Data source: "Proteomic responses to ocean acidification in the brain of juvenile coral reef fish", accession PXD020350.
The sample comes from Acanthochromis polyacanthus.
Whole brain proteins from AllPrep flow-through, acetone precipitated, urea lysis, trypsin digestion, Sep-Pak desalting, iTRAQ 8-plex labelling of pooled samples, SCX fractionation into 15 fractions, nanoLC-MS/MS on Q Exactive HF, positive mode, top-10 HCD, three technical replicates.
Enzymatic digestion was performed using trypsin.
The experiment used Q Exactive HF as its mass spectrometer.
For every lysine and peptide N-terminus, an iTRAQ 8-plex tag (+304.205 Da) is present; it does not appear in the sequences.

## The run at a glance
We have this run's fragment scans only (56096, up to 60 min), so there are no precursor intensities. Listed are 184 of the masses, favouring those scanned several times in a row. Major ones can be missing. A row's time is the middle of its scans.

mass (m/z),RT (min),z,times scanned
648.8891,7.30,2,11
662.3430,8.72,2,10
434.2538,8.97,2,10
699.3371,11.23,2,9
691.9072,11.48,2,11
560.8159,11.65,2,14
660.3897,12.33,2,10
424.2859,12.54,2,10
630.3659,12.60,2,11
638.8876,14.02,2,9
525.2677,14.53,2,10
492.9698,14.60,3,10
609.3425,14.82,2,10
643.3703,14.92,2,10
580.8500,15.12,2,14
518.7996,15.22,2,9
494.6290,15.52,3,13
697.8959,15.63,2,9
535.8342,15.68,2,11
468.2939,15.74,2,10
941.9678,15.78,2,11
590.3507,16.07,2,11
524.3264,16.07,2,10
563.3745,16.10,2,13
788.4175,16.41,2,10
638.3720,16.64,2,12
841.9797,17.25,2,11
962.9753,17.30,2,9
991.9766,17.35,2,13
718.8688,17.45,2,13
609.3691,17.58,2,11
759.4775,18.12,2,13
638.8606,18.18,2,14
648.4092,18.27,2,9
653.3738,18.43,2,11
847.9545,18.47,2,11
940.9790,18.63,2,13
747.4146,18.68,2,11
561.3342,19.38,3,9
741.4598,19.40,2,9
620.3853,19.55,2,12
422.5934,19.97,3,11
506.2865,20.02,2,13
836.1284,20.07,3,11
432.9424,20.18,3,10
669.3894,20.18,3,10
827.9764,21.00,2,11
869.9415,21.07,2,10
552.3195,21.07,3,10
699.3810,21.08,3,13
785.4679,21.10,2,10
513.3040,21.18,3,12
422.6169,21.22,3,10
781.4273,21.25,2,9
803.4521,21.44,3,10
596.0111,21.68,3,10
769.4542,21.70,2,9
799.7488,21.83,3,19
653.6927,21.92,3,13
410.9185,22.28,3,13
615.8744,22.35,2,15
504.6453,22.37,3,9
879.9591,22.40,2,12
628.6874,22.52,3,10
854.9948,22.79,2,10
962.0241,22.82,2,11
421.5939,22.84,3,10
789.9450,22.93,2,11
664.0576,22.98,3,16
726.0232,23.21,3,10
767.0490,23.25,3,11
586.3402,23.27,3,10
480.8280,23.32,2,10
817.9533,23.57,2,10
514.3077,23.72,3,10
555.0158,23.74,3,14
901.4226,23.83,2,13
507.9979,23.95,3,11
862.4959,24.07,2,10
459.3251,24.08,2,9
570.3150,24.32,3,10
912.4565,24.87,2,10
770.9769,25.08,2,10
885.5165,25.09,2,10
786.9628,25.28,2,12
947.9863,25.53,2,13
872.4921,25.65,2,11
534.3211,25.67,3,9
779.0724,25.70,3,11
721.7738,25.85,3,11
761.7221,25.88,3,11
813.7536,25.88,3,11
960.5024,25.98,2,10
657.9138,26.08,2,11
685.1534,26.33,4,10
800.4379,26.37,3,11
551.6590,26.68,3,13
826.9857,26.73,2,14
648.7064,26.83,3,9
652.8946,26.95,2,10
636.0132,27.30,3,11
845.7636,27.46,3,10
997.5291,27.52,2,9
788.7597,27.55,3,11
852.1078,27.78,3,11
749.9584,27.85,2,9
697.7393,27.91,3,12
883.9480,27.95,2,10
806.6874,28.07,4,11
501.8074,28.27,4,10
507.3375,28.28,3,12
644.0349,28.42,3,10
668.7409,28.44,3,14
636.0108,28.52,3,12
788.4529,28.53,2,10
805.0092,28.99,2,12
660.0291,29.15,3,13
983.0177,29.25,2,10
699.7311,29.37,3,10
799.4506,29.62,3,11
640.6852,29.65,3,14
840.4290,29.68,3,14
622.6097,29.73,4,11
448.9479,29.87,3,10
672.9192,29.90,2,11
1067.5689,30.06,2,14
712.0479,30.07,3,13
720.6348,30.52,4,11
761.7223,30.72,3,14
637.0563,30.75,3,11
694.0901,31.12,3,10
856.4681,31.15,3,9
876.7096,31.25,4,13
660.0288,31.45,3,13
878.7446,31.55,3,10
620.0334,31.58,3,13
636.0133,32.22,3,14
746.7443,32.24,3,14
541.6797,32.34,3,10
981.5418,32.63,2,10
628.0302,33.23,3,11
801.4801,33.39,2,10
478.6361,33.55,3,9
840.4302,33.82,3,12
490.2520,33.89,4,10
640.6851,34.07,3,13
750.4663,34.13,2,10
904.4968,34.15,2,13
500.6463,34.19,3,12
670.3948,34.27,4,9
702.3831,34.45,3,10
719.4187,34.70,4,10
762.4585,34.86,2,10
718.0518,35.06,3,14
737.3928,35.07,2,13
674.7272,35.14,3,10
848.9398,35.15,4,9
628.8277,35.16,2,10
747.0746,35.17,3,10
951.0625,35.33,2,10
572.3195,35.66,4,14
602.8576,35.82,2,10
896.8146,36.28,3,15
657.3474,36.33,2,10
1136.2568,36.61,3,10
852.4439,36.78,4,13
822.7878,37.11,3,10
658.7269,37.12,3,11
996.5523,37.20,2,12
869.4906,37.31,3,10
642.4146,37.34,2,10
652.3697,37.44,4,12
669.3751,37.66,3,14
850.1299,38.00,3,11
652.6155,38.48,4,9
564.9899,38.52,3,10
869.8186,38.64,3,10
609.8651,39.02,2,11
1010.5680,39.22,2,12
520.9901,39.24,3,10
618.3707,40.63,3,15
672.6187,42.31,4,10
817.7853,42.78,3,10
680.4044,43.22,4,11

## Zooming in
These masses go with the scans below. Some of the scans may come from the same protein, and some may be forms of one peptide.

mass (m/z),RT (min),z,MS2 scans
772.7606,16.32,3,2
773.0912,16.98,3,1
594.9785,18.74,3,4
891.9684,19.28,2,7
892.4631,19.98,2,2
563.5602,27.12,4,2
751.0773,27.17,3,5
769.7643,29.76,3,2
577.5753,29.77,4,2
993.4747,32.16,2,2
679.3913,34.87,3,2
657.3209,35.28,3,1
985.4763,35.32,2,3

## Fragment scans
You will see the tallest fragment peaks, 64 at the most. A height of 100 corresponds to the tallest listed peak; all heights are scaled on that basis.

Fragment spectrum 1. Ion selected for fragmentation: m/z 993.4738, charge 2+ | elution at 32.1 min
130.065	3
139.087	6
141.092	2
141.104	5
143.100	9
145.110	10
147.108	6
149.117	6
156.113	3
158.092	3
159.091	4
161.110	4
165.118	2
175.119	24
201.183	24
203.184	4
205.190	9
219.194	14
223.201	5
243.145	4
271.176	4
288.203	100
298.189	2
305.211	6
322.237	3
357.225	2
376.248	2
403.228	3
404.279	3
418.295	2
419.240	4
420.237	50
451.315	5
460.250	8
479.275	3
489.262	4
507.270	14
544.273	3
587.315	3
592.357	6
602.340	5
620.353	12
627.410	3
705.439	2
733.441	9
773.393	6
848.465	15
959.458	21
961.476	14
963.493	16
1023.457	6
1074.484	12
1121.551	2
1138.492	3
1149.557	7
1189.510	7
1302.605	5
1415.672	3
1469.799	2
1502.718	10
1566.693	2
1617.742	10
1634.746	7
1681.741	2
Ranking:
  DSLLDDGEWTM[Oxidation]DIR [0.98]
From: Profilin (A0A3Q1GJA8)
Assignments: 158.092 = y1-NH3 | 159.091 = W immonium | 175.119 = y1 | 271.176 = y2-NH3 | 288.203 = y2 | 305.211 = whole tag | 403.228 = y3 | 420.237 = b1 | 479.275 = a2 | 489.262 = b2-H2O | 507.270 = b2 | 587.315 = y5-CH4SO | 592.357 = a3 | 602.340 = b3-H2O | 620.353 = b3 | 705.439 = a4 | 733.441 = b4 | 773.393 = y6-CH4SO | 848.465 = b5 | 959.458 = y8-CH4SO | 961.476 = p-CH4SO^2 | 963.493 = b6 | 1023.457 = y8 | 1074.484 = y9-CH4SO | 1138.492 = y9 | 1149.557 = b8 | 1189.510 = y10-CH4SO | 1415.672 = y12-CH4SO | 1502.718 = y13-CH4SO | 1566.693 = y13 | 1634.746 = b12-CH4SO

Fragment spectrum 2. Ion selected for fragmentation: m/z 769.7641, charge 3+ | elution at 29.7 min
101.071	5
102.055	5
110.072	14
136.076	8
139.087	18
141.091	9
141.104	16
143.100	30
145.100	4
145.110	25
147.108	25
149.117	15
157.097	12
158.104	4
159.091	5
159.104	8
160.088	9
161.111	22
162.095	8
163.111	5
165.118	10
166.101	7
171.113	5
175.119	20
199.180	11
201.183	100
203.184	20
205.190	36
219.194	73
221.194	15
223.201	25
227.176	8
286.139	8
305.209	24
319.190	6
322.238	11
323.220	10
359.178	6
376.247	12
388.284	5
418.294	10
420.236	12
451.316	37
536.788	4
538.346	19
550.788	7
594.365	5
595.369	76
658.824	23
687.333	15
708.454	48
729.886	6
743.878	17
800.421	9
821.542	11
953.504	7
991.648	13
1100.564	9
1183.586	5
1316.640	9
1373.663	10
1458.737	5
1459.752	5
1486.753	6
Ranking:
  DRETFFTN[Deamidated]GLILGSK [0.98]
From: Profilin (A0A3Q1GJA8)
Assignments: 102.055 = E immonium | 286.139 = N[Deamidated]GL internal | 420.236 = b1 | 451.316 = y1 | 538.346 = y2 | 550.788 = b6^2 | 595.369 = y3 | 658.824 = b8^2 | 687.333 = b9^2 | 708.454 = y4 | 743.878 = b10^2 | 800.421 = b11^2 | 821.542 = y5 | 953.504 = b5 | 991.648 = y7 | 1100.564 = b6 | 1183.586 = b7-H2O | 1316.640 = b8 | 1373.663 = b9 | 1486.753 = b10

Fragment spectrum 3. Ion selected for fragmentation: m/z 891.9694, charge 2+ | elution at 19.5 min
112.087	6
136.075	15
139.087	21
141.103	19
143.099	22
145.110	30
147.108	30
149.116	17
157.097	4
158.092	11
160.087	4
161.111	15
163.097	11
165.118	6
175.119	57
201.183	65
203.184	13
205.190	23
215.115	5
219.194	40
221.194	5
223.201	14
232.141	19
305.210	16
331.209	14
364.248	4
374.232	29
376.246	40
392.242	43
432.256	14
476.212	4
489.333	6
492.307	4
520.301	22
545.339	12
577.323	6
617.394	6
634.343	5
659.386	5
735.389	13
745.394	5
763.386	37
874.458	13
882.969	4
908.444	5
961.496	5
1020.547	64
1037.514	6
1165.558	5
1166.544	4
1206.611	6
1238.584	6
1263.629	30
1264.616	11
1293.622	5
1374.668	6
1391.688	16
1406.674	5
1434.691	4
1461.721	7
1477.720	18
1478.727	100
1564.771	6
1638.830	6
Ranking:
  SQGGEPTYNITVGR [0.99]
From: a variant or close relative of Profilin (A0A3Q1GJA8)
Assignments: 112.087 = R-NH3 immonium | 136.075 = Y immonium | 158.092 = y1-NH3 | 175.119 = y1 | 215.115 = y2-NH3 | 232.141 = y2 | 305.210 = whole tag | 331.209 = y3 | 364.248 = a1 | 392.242 = b1 | 432.256 = y4 | 476.212 = PTYN internal | 492.307 = a2 | 520.301 = b2 | 545.339 = y5 | 577.323 = b3 | 634.343 = b4 | 659.386 = y6 | 735.389 = a5 | 763.386 = b5 | 882.969 = p-H2O^2 | 961.496 = b7 | 1020.547 = y9 | 1206.611 = y11 | 1238.584 = b9 | 1263.629 = y12 | 1374.668 = y13-NH3 | 1391.688 = y13

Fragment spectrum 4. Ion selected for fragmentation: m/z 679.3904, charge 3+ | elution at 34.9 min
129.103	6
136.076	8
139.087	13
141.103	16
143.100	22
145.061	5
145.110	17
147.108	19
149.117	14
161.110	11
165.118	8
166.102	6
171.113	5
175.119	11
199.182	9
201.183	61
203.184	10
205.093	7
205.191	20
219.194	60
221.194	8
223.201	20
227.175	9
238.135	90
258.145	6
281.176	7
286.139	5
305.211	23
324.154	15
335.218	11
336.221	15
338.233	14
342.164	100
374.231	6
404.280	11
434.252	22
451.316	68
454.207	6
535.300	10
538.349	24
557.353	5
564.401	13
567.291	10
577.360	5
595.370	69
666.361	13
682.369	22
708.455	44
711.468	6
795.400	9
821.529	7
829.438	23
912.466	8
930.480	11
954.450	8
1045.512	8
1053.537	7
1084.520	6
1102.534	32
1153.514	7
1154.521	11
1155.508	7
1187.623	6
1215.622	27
Relative to scan 2, this peptide measures about 271.12 Da lighter. The peaks in common include that scan's y1, y2, y3, y4 and y5. Moved by the same mass: that scan's b5 to 682.369 (b3 here), b6 to 829.438 (b4 here), b8 to 1045.512 (b6 here), b9 to 1102.534 (b7 here), b10 to 1215.622 (b8 here).
Ranking:
  ETFFTN[Deamidated]GLILGSK [0.99]
From: Profilin (A0A3Q1GJA8)
Assignments: 258.145 = LGS internal | 286.139 = N[Deamidated]GL internal | 305.211 = whole tag | 434.252 = b1 | 451.316 = y1 | 535.300 = b2 | 538.349 = y2 | 577.360 = y3-H2O | 595.370 = y3 | 682.369 = b3 | 708.455 = y4 | 821.529 = y5 | 829.438 = b4 | 912.466 = b5-H2O | 930.480 = b5 | 1045.512 = b6 | 1084.520 = b7-H2O | 1102.534 = b7 | 1187.623 = a8 | 1215.622 = b8

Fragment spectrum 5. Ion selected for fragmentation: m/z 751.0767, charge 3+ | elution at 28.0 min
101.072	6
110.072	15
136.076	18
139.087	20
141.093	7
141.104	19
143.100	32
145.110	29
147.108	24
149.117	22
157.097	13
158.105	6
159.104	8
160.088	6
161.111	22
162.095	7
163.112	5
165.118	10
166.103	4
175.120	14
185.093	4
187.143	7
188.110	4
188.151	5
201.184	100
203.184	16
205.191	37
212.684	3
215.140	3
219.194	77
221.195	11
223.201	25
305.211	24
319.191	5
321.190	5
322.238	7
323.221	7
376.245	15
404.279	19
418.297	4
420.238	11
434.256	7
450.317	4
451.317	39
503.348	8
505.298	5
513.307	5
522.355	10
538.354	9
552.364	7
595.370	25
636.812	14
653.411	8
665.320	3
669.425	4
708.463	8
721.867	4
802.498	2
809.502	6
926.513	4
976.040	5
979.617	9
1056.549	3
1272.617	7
Ranking:
  DREGFFTN[Deamidated]GLTLGSK [0.98]
From: a variant or close relative of Profilin (A0A3Q1GJA8)
Assignments: 305.211 = whole tag | 420.238 = b1 | 451.317 = y1 | 538.354 = y2 | 595.370 = y3 | 636.812 = b8^2 | 665.320 = b9^2 | 708.463 = y4 | 721.867 = b10^2 | 809.502 = y5 | 979.617 = y7 | 1056.549 = b6 | 1272.617 = b8

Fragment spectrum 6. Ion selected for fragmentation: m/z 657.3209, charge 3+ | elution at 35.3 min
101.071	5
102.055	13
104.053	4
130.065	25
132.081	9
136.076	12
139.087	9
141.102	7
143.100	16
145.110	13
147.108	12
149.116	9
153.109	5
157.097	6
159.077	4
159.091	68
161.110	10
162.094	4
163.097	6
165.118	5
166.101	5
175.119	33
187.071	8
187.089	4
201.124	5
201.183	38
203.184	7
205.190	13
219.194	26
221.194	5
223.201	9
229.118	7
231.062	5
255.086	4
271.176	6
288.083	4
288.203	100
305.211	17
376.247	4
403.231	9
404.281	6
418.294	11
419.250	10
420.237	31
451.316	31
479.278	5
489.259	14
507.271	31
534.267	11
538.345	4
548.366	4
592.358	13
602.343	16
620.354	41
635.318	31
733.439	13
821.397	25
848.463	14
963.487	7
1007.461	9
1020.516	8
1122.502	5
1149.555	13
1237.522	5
Compared with scan 1, this peptide measures about 15.99 Da lighter. Shared peaks include scan 1's b3, b4, b5, b6, b8, y1, y2 and y3. Moved by the same mass: that scan's y8 to 1007.461.
Ranking:
  DSLLDDGEWTMDIR [0.99]
From: Profilin (A0A3Q1GJA8)
Assignments: 102.055 = E immonium | 104.053 = M immonium | 159.077 = GE-CO internal | 159.091 = W immonium | 175.119 = y1 | 187.071 = GE internal | 201.124 = SL internal | 229.118 = LD internal | 231.062 = DD internal | 271.176 = y2-NH3 | 288.083 = DDG internal | 288.203 = y2 | 305.211 = whole tag | 403.231 = y3 | 420.237 = b1 | 479.278 = a2 | 489.259 = b2-H2O | 507.271 = b2 | 534.267 = y4 | 592.358 = a3 | 602.343 = b3-H2O | 620.354 = b3 | 635.318 = y5 | 733.439 = b4 | 821.397 = y6 | 848.463 = b5 | 963.487 = b6 | 1007.461 = y8 | 1020.516 = b7 | 1149.555 = b8 | 1237.522 = y10

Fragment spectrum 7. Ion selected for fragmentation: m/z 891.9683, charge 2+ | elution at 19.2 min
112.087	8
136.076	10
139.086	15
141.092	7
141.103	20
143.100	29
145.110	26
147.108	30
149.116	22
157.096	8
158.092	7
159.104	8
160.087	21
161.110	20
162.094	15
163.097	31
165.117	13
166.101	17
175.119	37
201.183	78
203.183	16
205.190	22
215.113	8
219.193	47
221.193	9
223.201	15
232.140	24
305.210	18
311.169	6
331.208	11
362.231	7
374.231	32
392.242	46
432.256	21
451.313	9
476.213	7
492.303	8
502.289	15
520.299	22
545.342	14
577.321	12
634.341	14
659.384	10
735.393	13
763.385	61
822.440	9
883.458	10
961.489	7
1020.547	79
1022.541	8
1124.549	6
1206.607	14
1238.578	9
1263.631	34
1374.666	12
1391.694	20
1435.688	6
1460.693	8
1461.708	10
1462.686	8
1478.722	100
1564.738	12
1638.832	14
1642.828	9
Same precursor as scan 3 and at about the same time. Recurring here: that scan's y3, y4, y5, y6, y9, y11, y12 and y13.
Ranking:
  SQGGEPTYNITVGR [0.99]
From: a variant or close relative of Profilin (A0A3Q1GJA8)
Assignments: 112.087 = R-NH3 immonium | 136.076 = Y immonium | 157.096 = VG internal | 158.092 = y1-NH3 | 175.119 = y1 | 215.113 = y2-NH3 | 232.140 = y2 | 305.210 = whole tag | 331.208 = y3 | 392.242 = b1 | 432.256 = y4 | 476.213 = PTYN internal | 492.303 = a2 | 502.289 = b2-H2O | 520.299 = b2 | 545.342 = y5 | 577.321 = b3 | 634.341 = b4 | 659.384 = y6 | 735.393 = a5 | 763.385 = b5 | 822.440 = y7 | 883.458 = p-NH3^2 | 961.489 = b7 | 1020.547 = y9 | 1124.549 = b8 | 1206.607 = y11 | 1238.578 = b9 | 1263.631 = y12 | 1374.666 = y13-NH3 | 1391.694 = y13 | 1435.688 = b11-NH3

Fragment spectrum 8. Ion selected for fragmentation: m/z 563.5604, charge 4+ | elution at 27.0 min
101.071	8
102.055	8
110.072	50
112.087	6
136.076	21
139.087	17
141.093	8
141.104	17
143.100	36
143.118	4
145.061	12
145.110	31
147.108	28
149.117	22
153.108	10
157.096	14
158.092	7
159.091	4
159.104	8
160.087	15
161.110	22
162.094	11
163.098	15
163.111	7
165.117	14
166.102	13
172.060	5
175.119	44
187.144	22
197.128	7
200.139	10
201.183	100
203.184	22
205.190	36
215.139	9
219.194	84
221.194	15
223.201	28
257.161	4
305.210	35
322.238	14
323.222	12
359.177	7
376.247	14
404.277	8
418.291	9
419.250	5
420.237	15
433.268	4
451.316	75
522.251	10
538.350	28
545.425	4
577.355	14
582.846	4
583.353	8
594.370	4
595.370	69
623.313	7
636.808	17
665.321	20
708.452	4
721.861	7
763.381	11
The same neutral mass as scan 5, at another charge. Recurring here: that scan's b1, b8^2, b9^2, b10^2, y1, y2, y3 and y4.
Ranking:
  DREGFFTN[Deamidated]GLTLGSK [0.85]
  other [0.15]
From: a variant or close relative of Profilin (A0A3Q1GJA8)
Assignments: 102.055 = E immonium | 112.087 = R-NH3 immonium | 305.210 = whole tag | 420.237 = b1 | 451.316 = y1 | 538.350 = y2 | 577.355 = y3-H2O | 595.370 = y3 | 636.808 = b8^2 | 665.321 = b9^2 | 708.452 = y4 | 721.861 = b10^2 | 763.381 = b11-H2O^2

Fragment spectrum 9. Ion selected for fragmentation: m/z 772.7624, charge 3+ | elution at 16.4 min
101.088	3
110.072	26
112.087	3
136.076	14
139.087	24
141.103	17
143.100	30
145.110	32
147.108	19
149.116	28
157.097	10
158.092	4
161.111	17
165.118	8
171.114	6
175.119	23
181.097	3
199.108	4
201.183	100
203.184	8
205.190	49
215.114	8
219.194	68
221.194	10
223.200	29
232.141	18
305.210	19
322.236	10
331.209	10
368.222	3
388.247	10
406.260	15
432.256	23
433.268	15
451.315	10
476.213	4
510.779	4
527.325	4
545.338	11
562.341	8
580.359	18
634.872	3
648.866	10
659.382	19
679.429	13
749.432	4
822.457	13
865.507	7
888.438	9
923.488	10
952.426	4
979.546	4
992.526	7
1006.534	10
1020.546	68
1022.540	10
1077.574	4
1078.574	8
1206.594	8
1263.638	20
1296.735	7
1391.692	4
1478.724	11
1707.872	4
Compared with scan 3, the neutral mass is about 533.34 Da heavier. Recurring here: scan 3's y2, y3, y4, y5, y6, y9, y12 and y13. Shifted by that mass: that scan's b5 to 1296.735 (b7 here).
Ranking:
  TKSQGGEPTYNITVGR [0.99]
From: a variant or close relative of Profilin (A0A3Q1GJA8)
Assignments: 112.087 = R-NH3 immonium | 136.076 = Y immonium | 158.092 = y1-NH3 | 175.119 = y1 | 215.114 = y2-NH3 | 232.141 = y2 | 305.210 = whole tag | 331.209 = y3 | 406.260 = b1 | 432.256 = y4 | 476.213 = PTYN internal | 510.779 = y9^2 | 527.325 = b4^2 | 545.338 = y5 | 648.866 = b7^2 | 659.382 = y6 | 923.488 = y8 | 1020.546 = y9 | 1263.638 = y12 | 1296.735 = b7 | 1391.692 = y13 | 1478.724 = y14

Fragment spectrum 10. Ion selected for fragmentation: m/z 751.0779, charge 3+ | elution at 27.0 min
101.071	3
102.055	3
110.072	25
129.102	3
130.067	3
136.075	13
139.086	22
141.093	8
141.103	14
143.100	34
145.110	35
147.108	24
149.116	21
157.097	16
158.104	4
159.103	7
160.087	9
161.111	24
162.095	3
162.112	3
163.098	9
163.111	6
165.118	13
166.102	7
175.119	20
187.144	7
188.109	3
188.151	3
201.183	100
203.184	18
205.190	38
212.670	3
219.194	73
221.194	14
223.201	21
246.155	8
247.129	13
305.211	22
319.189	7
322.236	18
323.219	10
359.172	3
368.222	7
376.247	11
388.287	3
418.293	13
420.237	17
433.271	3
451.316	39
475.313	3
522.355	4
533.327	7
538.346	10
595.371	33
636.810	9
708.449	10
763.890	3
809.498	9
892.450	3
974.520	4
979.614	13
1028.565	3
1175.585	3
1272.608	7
The same neutral mass as scan 8, at another charge and at about the same time. Shared peaks include that scan's b1, b8^2, y1, y2, y3 and y4.
Ranking:
  DREGFFTN[Deamidated]GLTLGSK [0.90]
From: a variant or close relative of Profilin (A0A3Q1GJA8)
Assignments: 102.055 = E immonium | 305.211 = whole tag | 420.237 = b1 | 451.316 = y1 | 538.346 = y2 | 595.371 = y3 | 636.810 = b8^2 | 708.449 = y4 | 809.498 = y5 | 892.450 = b5-NH3 | 979.614 = y7 | 1272.608 = b8

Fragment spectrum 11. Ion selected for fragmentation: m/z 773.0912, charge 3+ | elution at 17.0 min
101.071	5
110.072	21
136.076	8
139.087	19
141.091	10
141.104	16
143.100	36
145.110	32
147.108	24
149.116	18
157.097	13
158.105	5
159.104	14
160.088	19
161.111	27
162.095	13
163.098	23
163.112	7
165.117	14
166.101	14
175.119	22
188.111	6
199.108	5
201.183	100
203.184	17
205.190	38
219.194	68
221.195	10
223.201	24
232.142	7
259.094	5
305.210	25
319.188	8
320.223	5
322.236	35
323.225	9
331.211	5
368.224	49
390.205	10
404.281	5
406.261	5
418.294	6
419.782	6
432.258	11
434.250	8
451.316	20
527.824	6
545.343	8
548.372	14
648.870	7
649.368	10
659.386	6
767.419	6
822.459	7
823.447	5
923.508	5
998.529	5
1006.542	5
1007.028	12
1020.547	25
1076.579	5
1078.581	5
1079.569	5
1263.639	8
Compared with scan 9, the neutral mass is about 0.99 Da heavier. Recurring here: that scan's y2, y3, y4, y5, y6, y8, y9 and y12. Moved by the same mass, divided by the ion's charge: scan 9's b4^2 to 527.824, b7^2 to 649.368.
Ranking:
  TKSQ[Deamidated]GGEPTYNITVGR [0.85]
  other [0.15]
From: a variant or close relative of Profilin (A0A3Q1GJA8)
Assignments: 136.076 = Y immonium | 175.119 = y1 | 232.142 = y2 | 331.211 = y3 | 406.261 = b1 | 419.782 = b2^2 | 432.258 = y4 | 527.824 = b4^2 | 545.343 = y5 | 649.368 = b7^2 | 659.386 = y6 | 767.419 = p-NH3^3 | 822.459 = y7 | 923.508 = y8 | 1020.547 = y9 | 1263.639 = y12

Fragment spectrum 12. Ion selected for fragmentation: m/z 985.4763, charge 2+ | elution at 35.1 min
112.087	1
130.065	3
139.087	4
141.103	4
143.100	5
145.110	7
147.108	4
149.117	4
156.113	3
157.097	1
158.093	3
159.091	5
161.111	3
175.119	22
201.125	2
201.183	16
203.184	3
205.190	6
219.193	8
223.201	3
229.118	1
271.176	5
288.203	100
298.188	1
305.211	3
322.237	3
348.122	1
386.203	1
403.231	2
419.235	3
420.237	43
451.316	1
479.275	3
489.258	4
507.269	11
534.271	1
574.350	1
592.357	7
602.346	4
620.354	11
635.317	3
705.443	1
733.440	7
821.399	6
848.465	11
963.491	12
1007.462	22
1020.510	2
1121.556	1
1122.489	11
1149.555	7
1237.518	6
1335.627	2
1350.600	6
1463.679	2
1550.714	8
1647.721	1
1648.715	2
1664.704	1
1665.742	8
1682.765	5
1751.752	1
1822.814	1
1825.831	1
The same neutral mass as scan 6, at another charge and at about the same time. Shared peaks include that scan's y1, y2, y3, y4, y5, y6, y8 and y10.
Ranking:
  DSLLDDGEWTMDIR [0.99]
From: Profilin (A0A3Q1GJA8)
Assignments: 112.087 = R-NH3 immonium | 158.093 = y1-NH3 | 159.091 = W immonium | 175.119 = y1 | 201.125 = SL internal | 229.118 = LD internal | 271.176 = y2-NH3 | 288.203 = y2 | 305.211 = whole tag | 348.122 = TMD internal | 386.203 = y3-NH3 | 403.231 = y3 | 420.237 = b1 | 479.275 = a2 | 489.258 = b2-H2O | 507.269 = b2 | 534.271 = y4 | 592.357 = a3 | 602.346 = b3-H2O | 620.354 = b3 | 635.317 = y5 | 705.443 = a4 | 733.440 = b4 | 821.399 = y6 | 848.465 = b5 | 963.491 = b6 | 1007.462 = y8 | 1020.510 = b7 | 1121.556 = a8 | 1122.489 = y9 | 1149.555 = b8 | 1237.518 = y10 | 1335.627 = b9 | 1350.600 = y11 | 1463.679 = y12 | 1550.714 = y13 | 1682.765 = b12

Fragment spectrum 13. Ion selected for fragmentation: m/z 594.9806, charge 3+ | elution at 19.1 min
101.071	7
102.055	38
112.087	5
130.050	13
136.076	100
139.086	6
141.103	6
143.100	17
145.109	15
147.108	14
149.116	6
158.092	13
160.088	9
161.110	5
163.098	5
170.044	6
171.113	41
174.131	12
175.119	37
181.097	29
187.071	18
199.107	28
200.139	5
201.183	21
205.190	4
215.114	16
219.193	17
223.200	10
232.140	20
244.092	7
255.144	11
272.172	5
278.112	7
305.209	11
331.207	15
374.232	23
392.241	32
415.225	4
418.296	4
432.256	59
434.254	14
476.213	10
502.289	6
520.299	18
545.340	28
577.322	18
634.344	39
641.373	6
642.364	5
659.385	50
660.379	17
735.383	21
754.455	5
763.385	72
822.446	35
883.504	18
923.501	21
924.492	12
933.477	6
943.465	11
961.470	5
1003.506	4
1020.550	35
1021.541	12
The same neutral mass as scan 7, at another charge and at about the same time. Recurring here: scan 7's y1, y2, y3, y4, y5, y6, y7 and y9.
Ranking:
  SQGGEPTYNITVGR [0.99]
From: a variant or close relative of Profilin (A0A3Q1GJA8)
Assignments: 101.071 = Q immonium | 102.055 = E immonium | 112.087 = R-NH3 immonium | 136.076 = Y immonium | 158.092 = y1-NH3 | 171.113 = PT-CO internal | 175.119 = y1 | 181.097 = PT-H2O internal | 187.071 = GE internal | 199.107 = PT internal | 215.114 = y2-NH3 | 232.140 = y2 | 244.092 = GGE internal | 278.112 = YN internal | 331.207 = y3 | 392.241 = b1 | 415.225 = y4-NH3 | 432.256 = y4 | 476.213 = PTYN internal | 502.289 = b2-H2O | 520.299 = b2 | 545.340 = y5 | 577.322 = b3 | 634.344 = b4 | 641.373 = y6-H2O | 642.364 = y6-NH3 | 659.385 = y6 | 763.385 = b5 | 822.446 = y7 | 923.501 = y8 | 943.465 = b7-H2O | 1003.506 = y9-NH3 | 1020.550 = y9

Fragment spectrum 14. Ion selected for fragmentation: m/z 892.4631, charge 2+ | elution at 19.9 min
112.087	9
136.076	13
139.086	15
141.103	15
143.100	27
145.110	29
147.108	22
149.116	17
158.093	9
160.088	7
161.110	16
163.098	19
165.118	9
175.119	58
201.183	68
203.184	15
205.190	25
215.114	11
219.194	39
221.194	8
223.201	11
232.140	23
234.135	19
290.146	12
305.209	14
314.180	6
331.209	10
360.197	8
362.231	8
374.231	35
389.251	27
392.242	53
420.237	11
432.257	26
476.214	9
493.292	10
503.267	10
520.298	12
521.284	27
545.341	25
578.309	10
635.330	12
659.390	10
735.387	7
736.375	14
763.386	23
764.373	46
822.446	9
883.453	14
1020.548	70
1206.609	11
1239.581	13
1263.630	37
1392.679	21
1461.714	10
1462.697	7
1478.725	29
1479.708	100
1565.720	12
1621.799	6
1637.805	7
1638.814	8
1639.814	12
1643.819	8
Relative to scan 3, this peptide measures about 0.99 Da heavier. Recurring here: that scan's y2, y3, y4, y5, y6, y9, y11 and y12. Moved by the same mass: scan 3's b2 to 521.284, b3 to 578.309, b4 to 635.330, b5 to 764.373, b9 to 1239.581.
Ranking:
  SQ[Deamidated]GGEPTYNITVGR [0.99]
From: a variant or close relative of Profilin (A0A3Q1GJA8)
Assignments: 112.087 = R-NH3 immonium | 136.076 = Y immonium | 158.093 = y1-NH3 | 175.119 = y1 | 215.114 = y2-NH3 | 232.140 = y2 | 314.180 = y3-NH3 | 331.209 = y3 | 392.242 = b1 | 432.257 = y4 | 476.214 = PTYN internal | 493.292 = a2 | 521.284 = b2 | 545.341 = y5 | 578.309 = b3 | 635.330 = b4 | 659.390 = y6 | 736.375 = a5 | 764.373 = b5 | 822.446 = y7 | 883.453 = p-H2O^2 | 1020.548 = y9 | 1206.609 = y11 | 1239.581 = b9 | 1263.630 = y12 | 1392.679 = y13

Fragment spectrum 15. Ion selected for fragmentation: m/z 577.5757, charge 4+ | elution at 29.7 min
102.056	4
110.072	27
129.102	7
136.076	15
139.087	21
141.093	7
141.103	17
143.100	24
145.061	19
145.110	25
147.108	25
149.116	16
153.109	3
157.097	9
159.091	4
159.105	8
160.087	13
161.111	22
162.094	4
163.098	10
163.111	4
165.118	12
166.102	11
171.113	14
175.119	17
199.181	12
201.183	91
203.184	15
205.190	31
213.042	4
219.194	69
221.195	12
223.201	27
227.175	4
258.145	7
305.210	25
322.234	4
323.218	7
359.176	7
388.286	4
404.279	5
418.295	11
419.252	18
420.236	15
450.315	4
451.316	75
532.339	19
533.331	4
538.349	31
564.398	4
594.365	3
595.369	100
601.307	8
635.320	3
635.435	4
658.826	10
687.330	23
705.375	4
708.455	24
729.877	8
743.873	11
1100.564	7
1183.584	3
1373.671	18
Same neutral mass as scan 2, in a different charge state and at about the same time. The peaks in common include scan 2's b8^2, b9, b9^2, b10^2, y1, y2, y3 and y4.
Ranking:
  DRETFFTN[Deamidated]GLILGSK [0.98]
From: Profilin (A0A3Q1GJA8)
Assignments: 102.056 = E immonium | 258.145 = LGS internal | 305.210 = whole tag | 420.236 = b1 | 451.316 = y1 | 538.349 = y2 | 595.369 = y3 | 601.307 = b7^2 | 658.826 = b8^2 | 687.330 = b9^2 | 705.375 = b3 | 708.455 = y4 | 743.873 = b10^2 | 1100.564 = b6 | 1183.584 = b7-H2O | 1373.671 = b9

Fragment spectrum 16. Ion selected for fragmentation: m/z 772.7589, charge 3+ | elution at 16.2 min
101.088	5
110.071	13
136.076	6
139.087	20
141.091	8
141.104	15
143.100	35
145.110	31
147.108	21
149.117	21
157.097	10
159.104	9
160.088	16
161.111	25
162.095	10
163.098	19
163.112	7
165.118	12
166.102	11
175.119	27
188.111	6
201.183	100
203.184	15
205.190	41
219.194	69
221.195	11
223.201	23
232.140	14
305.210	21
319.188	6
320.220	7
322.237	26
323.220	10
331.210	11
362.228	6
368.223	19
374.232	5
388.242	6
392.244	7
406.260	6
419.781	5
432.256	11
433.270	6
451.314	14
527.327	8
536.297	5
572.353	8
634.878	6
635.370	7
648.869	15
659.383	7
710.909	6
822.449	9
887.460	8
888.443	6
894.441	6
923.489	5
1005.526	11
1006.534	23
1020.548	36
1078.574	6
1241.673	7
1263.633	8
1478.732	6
The same precursor as scan 9 and at about the same time. The peaks in common include that scan's y2, y3, y4, y6, y8, y9, y12 and y14.
Ranking:
  TKSQGGEPTYNITVGR [0.99]
From: a variant or close relative of Profilin (A0A3Q1GJA8)
Assignments: 136.076 = Y immonium | 175.119 = y1 | 232.140 = y2 | 305.210 = whole tag | 331.210 = y3 | 406.260 = b1 | 419.781 = b2^2 | 432.256 = y4 | 527.327 = b4^2 | 648.869 = b7^2 | 659.383 = y6 | 822.449 = y7 | 923.489 = y8 | 1020.548 = y9 | 1263.633 = y12 | 1478.732 = y14

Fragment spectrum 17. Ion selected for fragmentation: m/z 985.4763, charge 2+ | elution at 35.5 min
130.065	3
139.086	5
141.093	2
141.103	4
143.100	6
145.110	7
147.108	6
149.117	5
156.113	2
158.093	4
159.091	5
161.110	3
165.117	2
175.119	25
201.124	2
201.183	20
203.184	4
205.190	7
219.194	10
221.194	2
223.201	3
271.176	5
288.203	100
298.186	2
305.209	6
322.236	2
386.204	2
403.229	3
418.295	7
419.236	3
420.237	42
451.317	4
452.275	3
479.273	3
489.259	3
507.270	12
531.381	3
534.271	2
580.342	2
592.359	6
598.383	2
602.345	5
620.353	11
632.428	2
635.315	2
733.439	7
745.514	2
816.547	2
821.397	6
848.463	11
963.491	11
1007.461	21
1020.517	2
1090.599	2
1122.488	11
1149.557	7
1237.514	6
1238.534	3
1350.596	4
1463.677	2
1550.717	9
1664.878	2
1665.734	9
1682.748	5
Same precursor as scan 12 and at about the same time. Shared peaks include scan 12's y5, y6, y8, y9, y10, y11, y12 and y13.
Ranking:
  DSLLDDGEWTMDIR [0.99]
From: Profilin (A0A3Q1GJA8)
Assignments: 158.093 = y1-NH3 | 159.091 = W immonium | 175.119 = y1 | 201.124 = SL internal | 271.176 = y2-NH3 | 288.203 = y2 | 305.209 = whole tag | 386.204 = y3-NH3 | 403.229 = y3 | 420.237 = b1 | 479.273 = a2 | 489.259 = b2-H2O | 507.270 = b2 | 534.271 = y4 | 592.359 = a3 | 602.345 = b3-H2O | 620.353 = b3 | 635.315 = y5 | 733.439 = b4 | 821.397 = y6 | 848.463 = b5 | 963.491 = b6 | 1007.461 = y8 | 1020.517 = b7 | 1122.488 = y9 | 1149.557 = b8 | 1237.514 = y10 | 1350.596 = y11 | 1463.677 = y12 | 1550.717 = y13 | 1682.748 = b12

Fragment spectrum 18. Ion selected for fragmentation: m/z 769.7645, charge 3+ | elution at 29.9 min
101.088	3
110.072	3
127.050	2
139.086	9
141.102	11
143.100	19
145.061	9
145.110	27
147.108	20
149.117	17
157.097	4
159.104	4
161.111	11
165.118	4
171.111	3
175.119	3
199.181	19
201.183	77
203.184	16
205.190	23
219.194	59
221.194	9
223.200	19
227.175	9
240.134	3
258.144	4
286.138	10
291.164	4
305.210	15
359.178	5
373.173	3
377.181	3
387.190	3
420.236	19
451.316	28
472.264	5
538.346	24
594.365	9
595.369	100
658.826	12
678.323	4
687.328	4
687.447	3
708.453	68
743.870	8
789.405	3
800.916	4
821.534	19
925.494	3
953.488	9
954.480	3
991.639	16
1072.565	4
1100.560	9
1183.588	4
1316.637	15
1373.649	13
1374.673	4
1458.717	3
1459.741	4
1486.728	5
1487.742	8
Same precursor as scan 2 and at about the same time. Recurring here: that scan's b10, b10^2, y1, y2, y3, y4, y5 and y7.
Ranking:
  DRETFFTN[Deamidated]GLILGSK [0.99]
From: Profilin (A0A3Q1GJA8)
Assignments: 127.050 = GS-H2O internal | 145.061 = GS internal | 171.111 = GL internal | 199.181 = LI-CO internal | 227.175 = LI internal | 240.134 = LGS-H2O internal | 258.144 = LGS internal | 286.138 = N[Deamidated]GL internal | 305.210 = whole tag | 420.236 = b1 | 451.316 = y1 | 538.346 = y2 | 595.369 = y3 | 658.826 = b8^2 | 678.323 = b9-H2O^2 | 687.328 = b9^2 | 708.453 = y4 | 743.870 = b10^2 | 789.405 = b4-NH3 | 821.534 = y5 | 925.494 = a5 | 953.488 = b5 | 991.639 = y7 | 1072.565 = a6 | 1100.560 = b6 | 1183.588 = b7-H2O | 1316.637 = b8 | 1373.649 = b9 | 1486.728 = b10 | 1487.742 = b10 13C

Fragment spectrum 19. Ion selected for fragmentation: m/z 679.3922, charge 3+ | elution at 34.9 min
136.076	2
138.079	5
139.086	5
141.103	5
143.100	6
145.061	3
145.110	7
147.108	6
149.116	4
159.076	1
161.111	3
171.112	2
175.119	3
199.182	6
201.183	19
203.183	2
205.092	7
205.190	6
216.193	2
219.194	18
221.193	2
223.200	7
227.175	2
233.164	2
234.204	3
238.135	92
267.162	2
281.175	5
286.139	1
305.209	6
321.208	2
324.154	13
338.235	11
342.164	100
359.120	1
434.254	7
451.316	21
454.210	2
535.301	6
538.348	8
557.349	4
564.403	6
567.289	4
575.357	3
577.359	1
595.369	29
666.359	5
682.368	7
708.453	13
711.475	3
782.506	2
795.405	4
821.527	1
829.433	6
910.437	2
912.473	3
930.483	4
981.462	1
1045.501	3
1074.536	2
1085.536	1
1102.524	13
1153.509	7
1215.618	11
The same precursor as scan 4 and at about the same time. Recurring here: scan 4's b5, b6, b7, b8, y1, y2, y3 and y4.
Ranking:
  ETFFTN[Deamidated]GLILGSK [0.98]
From: Profilin (A0A3Q1GJA8)
Assignments: 286.139 = N[Deamidated]GL internal | 305.209 = whole tag | 434.254 = b1 | 451.316 = y1 | 535.301 = b2 | 538.348 = y2 | 577.359 = y3-H2O | 595.369 = y3 | 682.368 = b3 | 708.453 = y4 | 829.433 = b4 | 912.473 = b5-H2O | 930.483 = b5 | 1045.501 = b6 | 1074.536 = a7 | 1102.524 = b7 | 1215.618 = b8

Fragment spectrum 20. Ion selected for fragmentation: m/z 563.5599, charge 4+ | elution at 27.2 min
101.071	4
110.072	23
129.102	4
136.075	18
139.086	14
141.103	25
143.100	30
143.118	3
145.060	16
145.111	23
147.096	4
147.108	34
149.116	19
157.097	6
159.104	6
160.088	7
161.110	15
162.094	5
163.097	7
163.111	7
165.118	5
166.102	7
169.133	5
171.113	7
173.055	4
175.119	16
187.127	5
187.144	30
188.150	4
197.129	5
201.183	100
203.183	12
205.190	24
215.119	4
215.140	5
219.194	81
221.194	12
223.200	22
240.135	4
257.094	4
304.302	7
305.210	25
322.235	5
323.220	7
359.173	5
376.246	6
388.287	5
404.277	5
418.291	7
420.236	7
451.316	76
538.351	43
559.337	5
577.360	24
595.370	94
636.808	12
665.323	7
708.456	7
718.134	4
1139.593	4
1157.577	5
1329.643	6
The same neutral mass as scan 10, in a different charge state and at about the same time. Shared peaks include that scan's b1, b8^2, y1, y2, y3 and y4.
Ranking:
  DREGFFTN[Deamidated]GLTLGSK [0.85]
  other [0.15]
From: a variant or close relative of Profilin (A0A3Q1GJA8)
Assignments: 305.210 = whole tag | 420.236 = b1 | 451.316 = y1 | 538.351 = y2 | 577.360 = y3-H2O | 595.370 = y3 | 636.808 = b8^2 | 665.323 = b9^2 | 708.456 = y4 | 1139.593 = b7-H2O | 1157.577 = b7 | 1329.643 = b9

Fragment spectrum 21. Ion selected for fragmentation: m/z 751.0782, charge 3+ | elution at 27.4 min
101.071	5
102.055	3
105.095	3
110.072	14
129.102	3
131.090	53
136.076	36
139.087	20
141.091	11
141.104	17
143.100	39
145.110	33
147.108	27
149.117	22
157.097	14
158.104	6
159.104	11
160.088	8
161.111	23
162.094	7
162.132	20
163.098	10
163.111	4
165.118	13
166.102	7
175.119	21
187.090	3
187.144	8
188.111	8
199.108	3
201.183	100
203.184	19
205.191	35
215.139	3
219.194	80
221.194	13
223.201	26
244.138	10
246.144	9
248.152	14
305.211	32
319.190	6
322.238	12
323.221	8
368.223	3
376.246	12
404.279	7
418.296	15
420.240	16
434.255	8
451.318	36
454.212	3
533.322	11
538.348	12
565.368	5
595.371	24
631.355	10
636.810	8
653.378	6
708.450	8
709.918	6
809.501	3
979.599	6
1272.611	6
Same neutral mass as scan 8, in a different charge state and at about the same time. The peaks in common include that scan's b1, b8^2, y1, y2, y3 and y4.
Ranking:
  DREGFFTN[Deamidated]GLTLGSK [0.85]
  other [0.15]
From: a variant or close relative of Profilin (A0A3Q1GJA8)
Assignments: 102.055 = E immonium | 305.211 = whole tag | 420.240 = b1 | 451.318 = y1 | 538.348 = y2 | 595.371 = y3 | 636.810 = b8^2 | 708.450 = y4 | 809.501 = y5 | 979.599 = y7 | 1272.611 = b8

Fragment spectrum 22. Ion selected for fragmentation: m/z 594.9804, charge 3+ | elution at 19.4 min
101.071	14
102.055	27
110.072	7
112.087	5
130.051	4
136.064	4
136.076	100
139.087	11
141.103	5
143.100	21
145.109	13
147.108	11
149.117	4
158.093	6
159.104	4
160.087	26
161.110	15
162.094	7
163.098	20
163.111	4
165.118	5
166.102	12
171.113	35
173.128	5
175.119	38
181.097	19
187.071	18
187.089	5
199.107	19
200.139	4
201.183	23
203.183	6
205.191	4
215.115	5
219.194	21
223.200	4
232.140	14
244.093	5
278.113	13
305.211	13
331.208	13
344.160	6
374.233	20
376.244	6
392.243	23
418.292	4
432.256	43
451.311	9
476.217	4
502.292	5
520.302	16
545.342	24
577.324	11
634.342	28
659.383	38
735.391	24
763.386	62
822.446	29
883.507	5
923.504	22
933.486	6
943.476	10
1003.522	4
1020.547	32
Same precursor as scan 13 and at about the same time. The peaks in common include scan 13's y1, y2, y3, y4, y5, y6, y7 and y9.
Ranking:
  SQGGEPTYNITVGR [0.99]
From: a variant or close relative of Profilin (A0A3Q1GJA8)
Assignments: 101.071 = Q immonium | 102.055 = E immonium | 112.087 = R-NH3 immonium | 136.076 = Y immonium | 158.093 = y1-NH3 | 171.113 = PT-CO internal | 175.119 = y1 | 181.097 = PT-H2O internal | 187.071 = GE internal | 199.107 = PT internal | 215.115 = y2-NH3 | 232.140 = y2 | 244.093 = GGE internal | 278.113 = YN internal | 305.211 = whole tag | 331.208 = y3 | 392.243 = b1 | 432.256 = y4 | 476.217 = PTYN internal | 502.292 = b2-H2O | 520.302 = b2 | 545.342 = y5 | 577.324 = b3 | 634.342 = b4 | 659.383 = y6 | 735.391 = a5 | 763.386 = b5 | 822.446 = y7 | 943.476 = b7-H2O | 1003.522 = y9-NH3 | 1020.547 = y9

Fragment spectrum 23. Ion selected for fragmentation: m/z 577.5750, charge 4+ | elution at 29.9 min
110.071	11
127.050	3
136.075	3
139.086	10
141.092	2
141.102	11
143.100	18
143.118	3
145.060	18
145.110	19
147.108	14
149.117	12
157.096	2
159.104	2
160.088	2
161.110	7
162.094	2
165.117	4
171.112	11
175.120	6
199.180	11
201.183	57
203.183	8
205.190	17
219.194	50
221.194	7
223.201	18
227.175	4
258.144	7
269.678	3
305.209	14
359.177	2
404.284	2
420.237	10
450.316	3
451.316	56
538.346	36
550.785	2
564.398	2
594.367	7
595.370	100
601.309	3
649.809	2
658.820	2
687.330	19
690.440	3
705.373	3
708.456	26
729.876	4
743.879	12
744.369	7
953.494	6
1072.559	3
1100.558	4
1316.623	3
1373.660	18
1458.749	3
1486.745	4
The same neutral mass as scan 2, in a different charge state and at about the same time. Recurring here: scan 2's b9, b9^2, b10, b10^2, y1, y2, y3 and y4.
Ranking:
  DRETFFTN[Deamidated]GLILGSK [0.99]
From: Profilin (A0A3Q1GJA8)
Assignments: 127.050 = GS-H2O internal | 143.118 = GL-CO internal | 145.060 = GS internal | 171.112 = GL internal | 199.180 = LI-CO internal | 227.175 = LI internal | 258.144 = LGS internal | 269.678 = y2^2 | 305.209 = whole tag | 420.237 = b1 | 451.316 = y1 | 538.346 = y2 | 550.785 = b6^2 | 595.370 = y3 | 601.309 = b7^2 | 649.809 = b8-H2O^2 | 658.820 = b8^2 | 687.330 = b9^2 | 690.440 = y4-H2O | 705.373 = b3 | 708.456 = y4 | 743.879 = b10^2 | 953.494 = b5 | 1100.558 = b6 | 1316.623 = b8 | 1373.660 = b9 | 1458.749 = a10 | 1486.745 = b10

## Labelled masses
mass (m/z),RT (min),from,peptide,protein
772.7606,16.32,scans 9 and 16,TKSQGGEPTYNITVGR,a variant or close relative of Profilin (A0A3Q1GJA8)
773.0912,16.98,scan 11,TKSQ[Deamidated]GGEPTYNITVGR,a variant or close relative of Profilin (A0A3Q1GJA8)
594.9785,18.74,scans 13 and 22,SQGGEPTYNITVGR,a variant or close relative of Profilin (A0A3Q1GJA8)
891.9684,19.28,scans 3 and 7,SQGGEPTYNITVGR,a variant or close relative of Profilin (A0A3Q1GJA8)
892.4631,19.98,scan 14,SQ[Deamidated]GGEPTYNITVGR,a variant or close relative of Profilin (A0A3Q1GJA8)
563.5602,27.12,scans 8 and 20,DREGFFTN[Deamidated]GLTLGSK,a variant or close relative of Profilin (A0A3Q1GJA8)
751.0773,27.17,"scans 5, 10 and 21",DREGFFTN[Deamidated]GLTLGSK,a variant or close relative of Profilin (A0A3Q1GJA8)
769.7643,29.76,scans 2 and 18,DRETFFTN[Deamidated]GLILGSK,Profilin (A0A3Q1GJA8)
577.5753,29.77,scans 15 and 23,DRETFFTN[Deamidated]GLILGSK,Profilin (A0A3Q1GJA8)
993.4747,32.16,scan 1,DSLLDDGEWTM[Oxidation]DIR,Profilin (A0A3Q1GJA8)
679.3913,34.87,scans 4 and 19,ETFFTN[Deamidated]GLILGSK,Profilin (A0A3Q1GJA8)
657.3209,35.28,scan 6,DSLLDDGEWTMDIR,Profilin (A0A3Q1GJA8)
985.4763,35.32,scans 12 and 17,DSLLDDGEWTMDIR,Profilin (A0A3Q1GJA8)

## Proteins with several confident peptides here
- Scans 1, 2, 3, 4, 5, 6, 7, 8, 9, 10, 11, 12, 13, 14, 15, 16, 17, 18, 19, 20, 21, 22 and 23: 6 peptides of Profilin (A0A3Q1GJA8) or of its close relatives.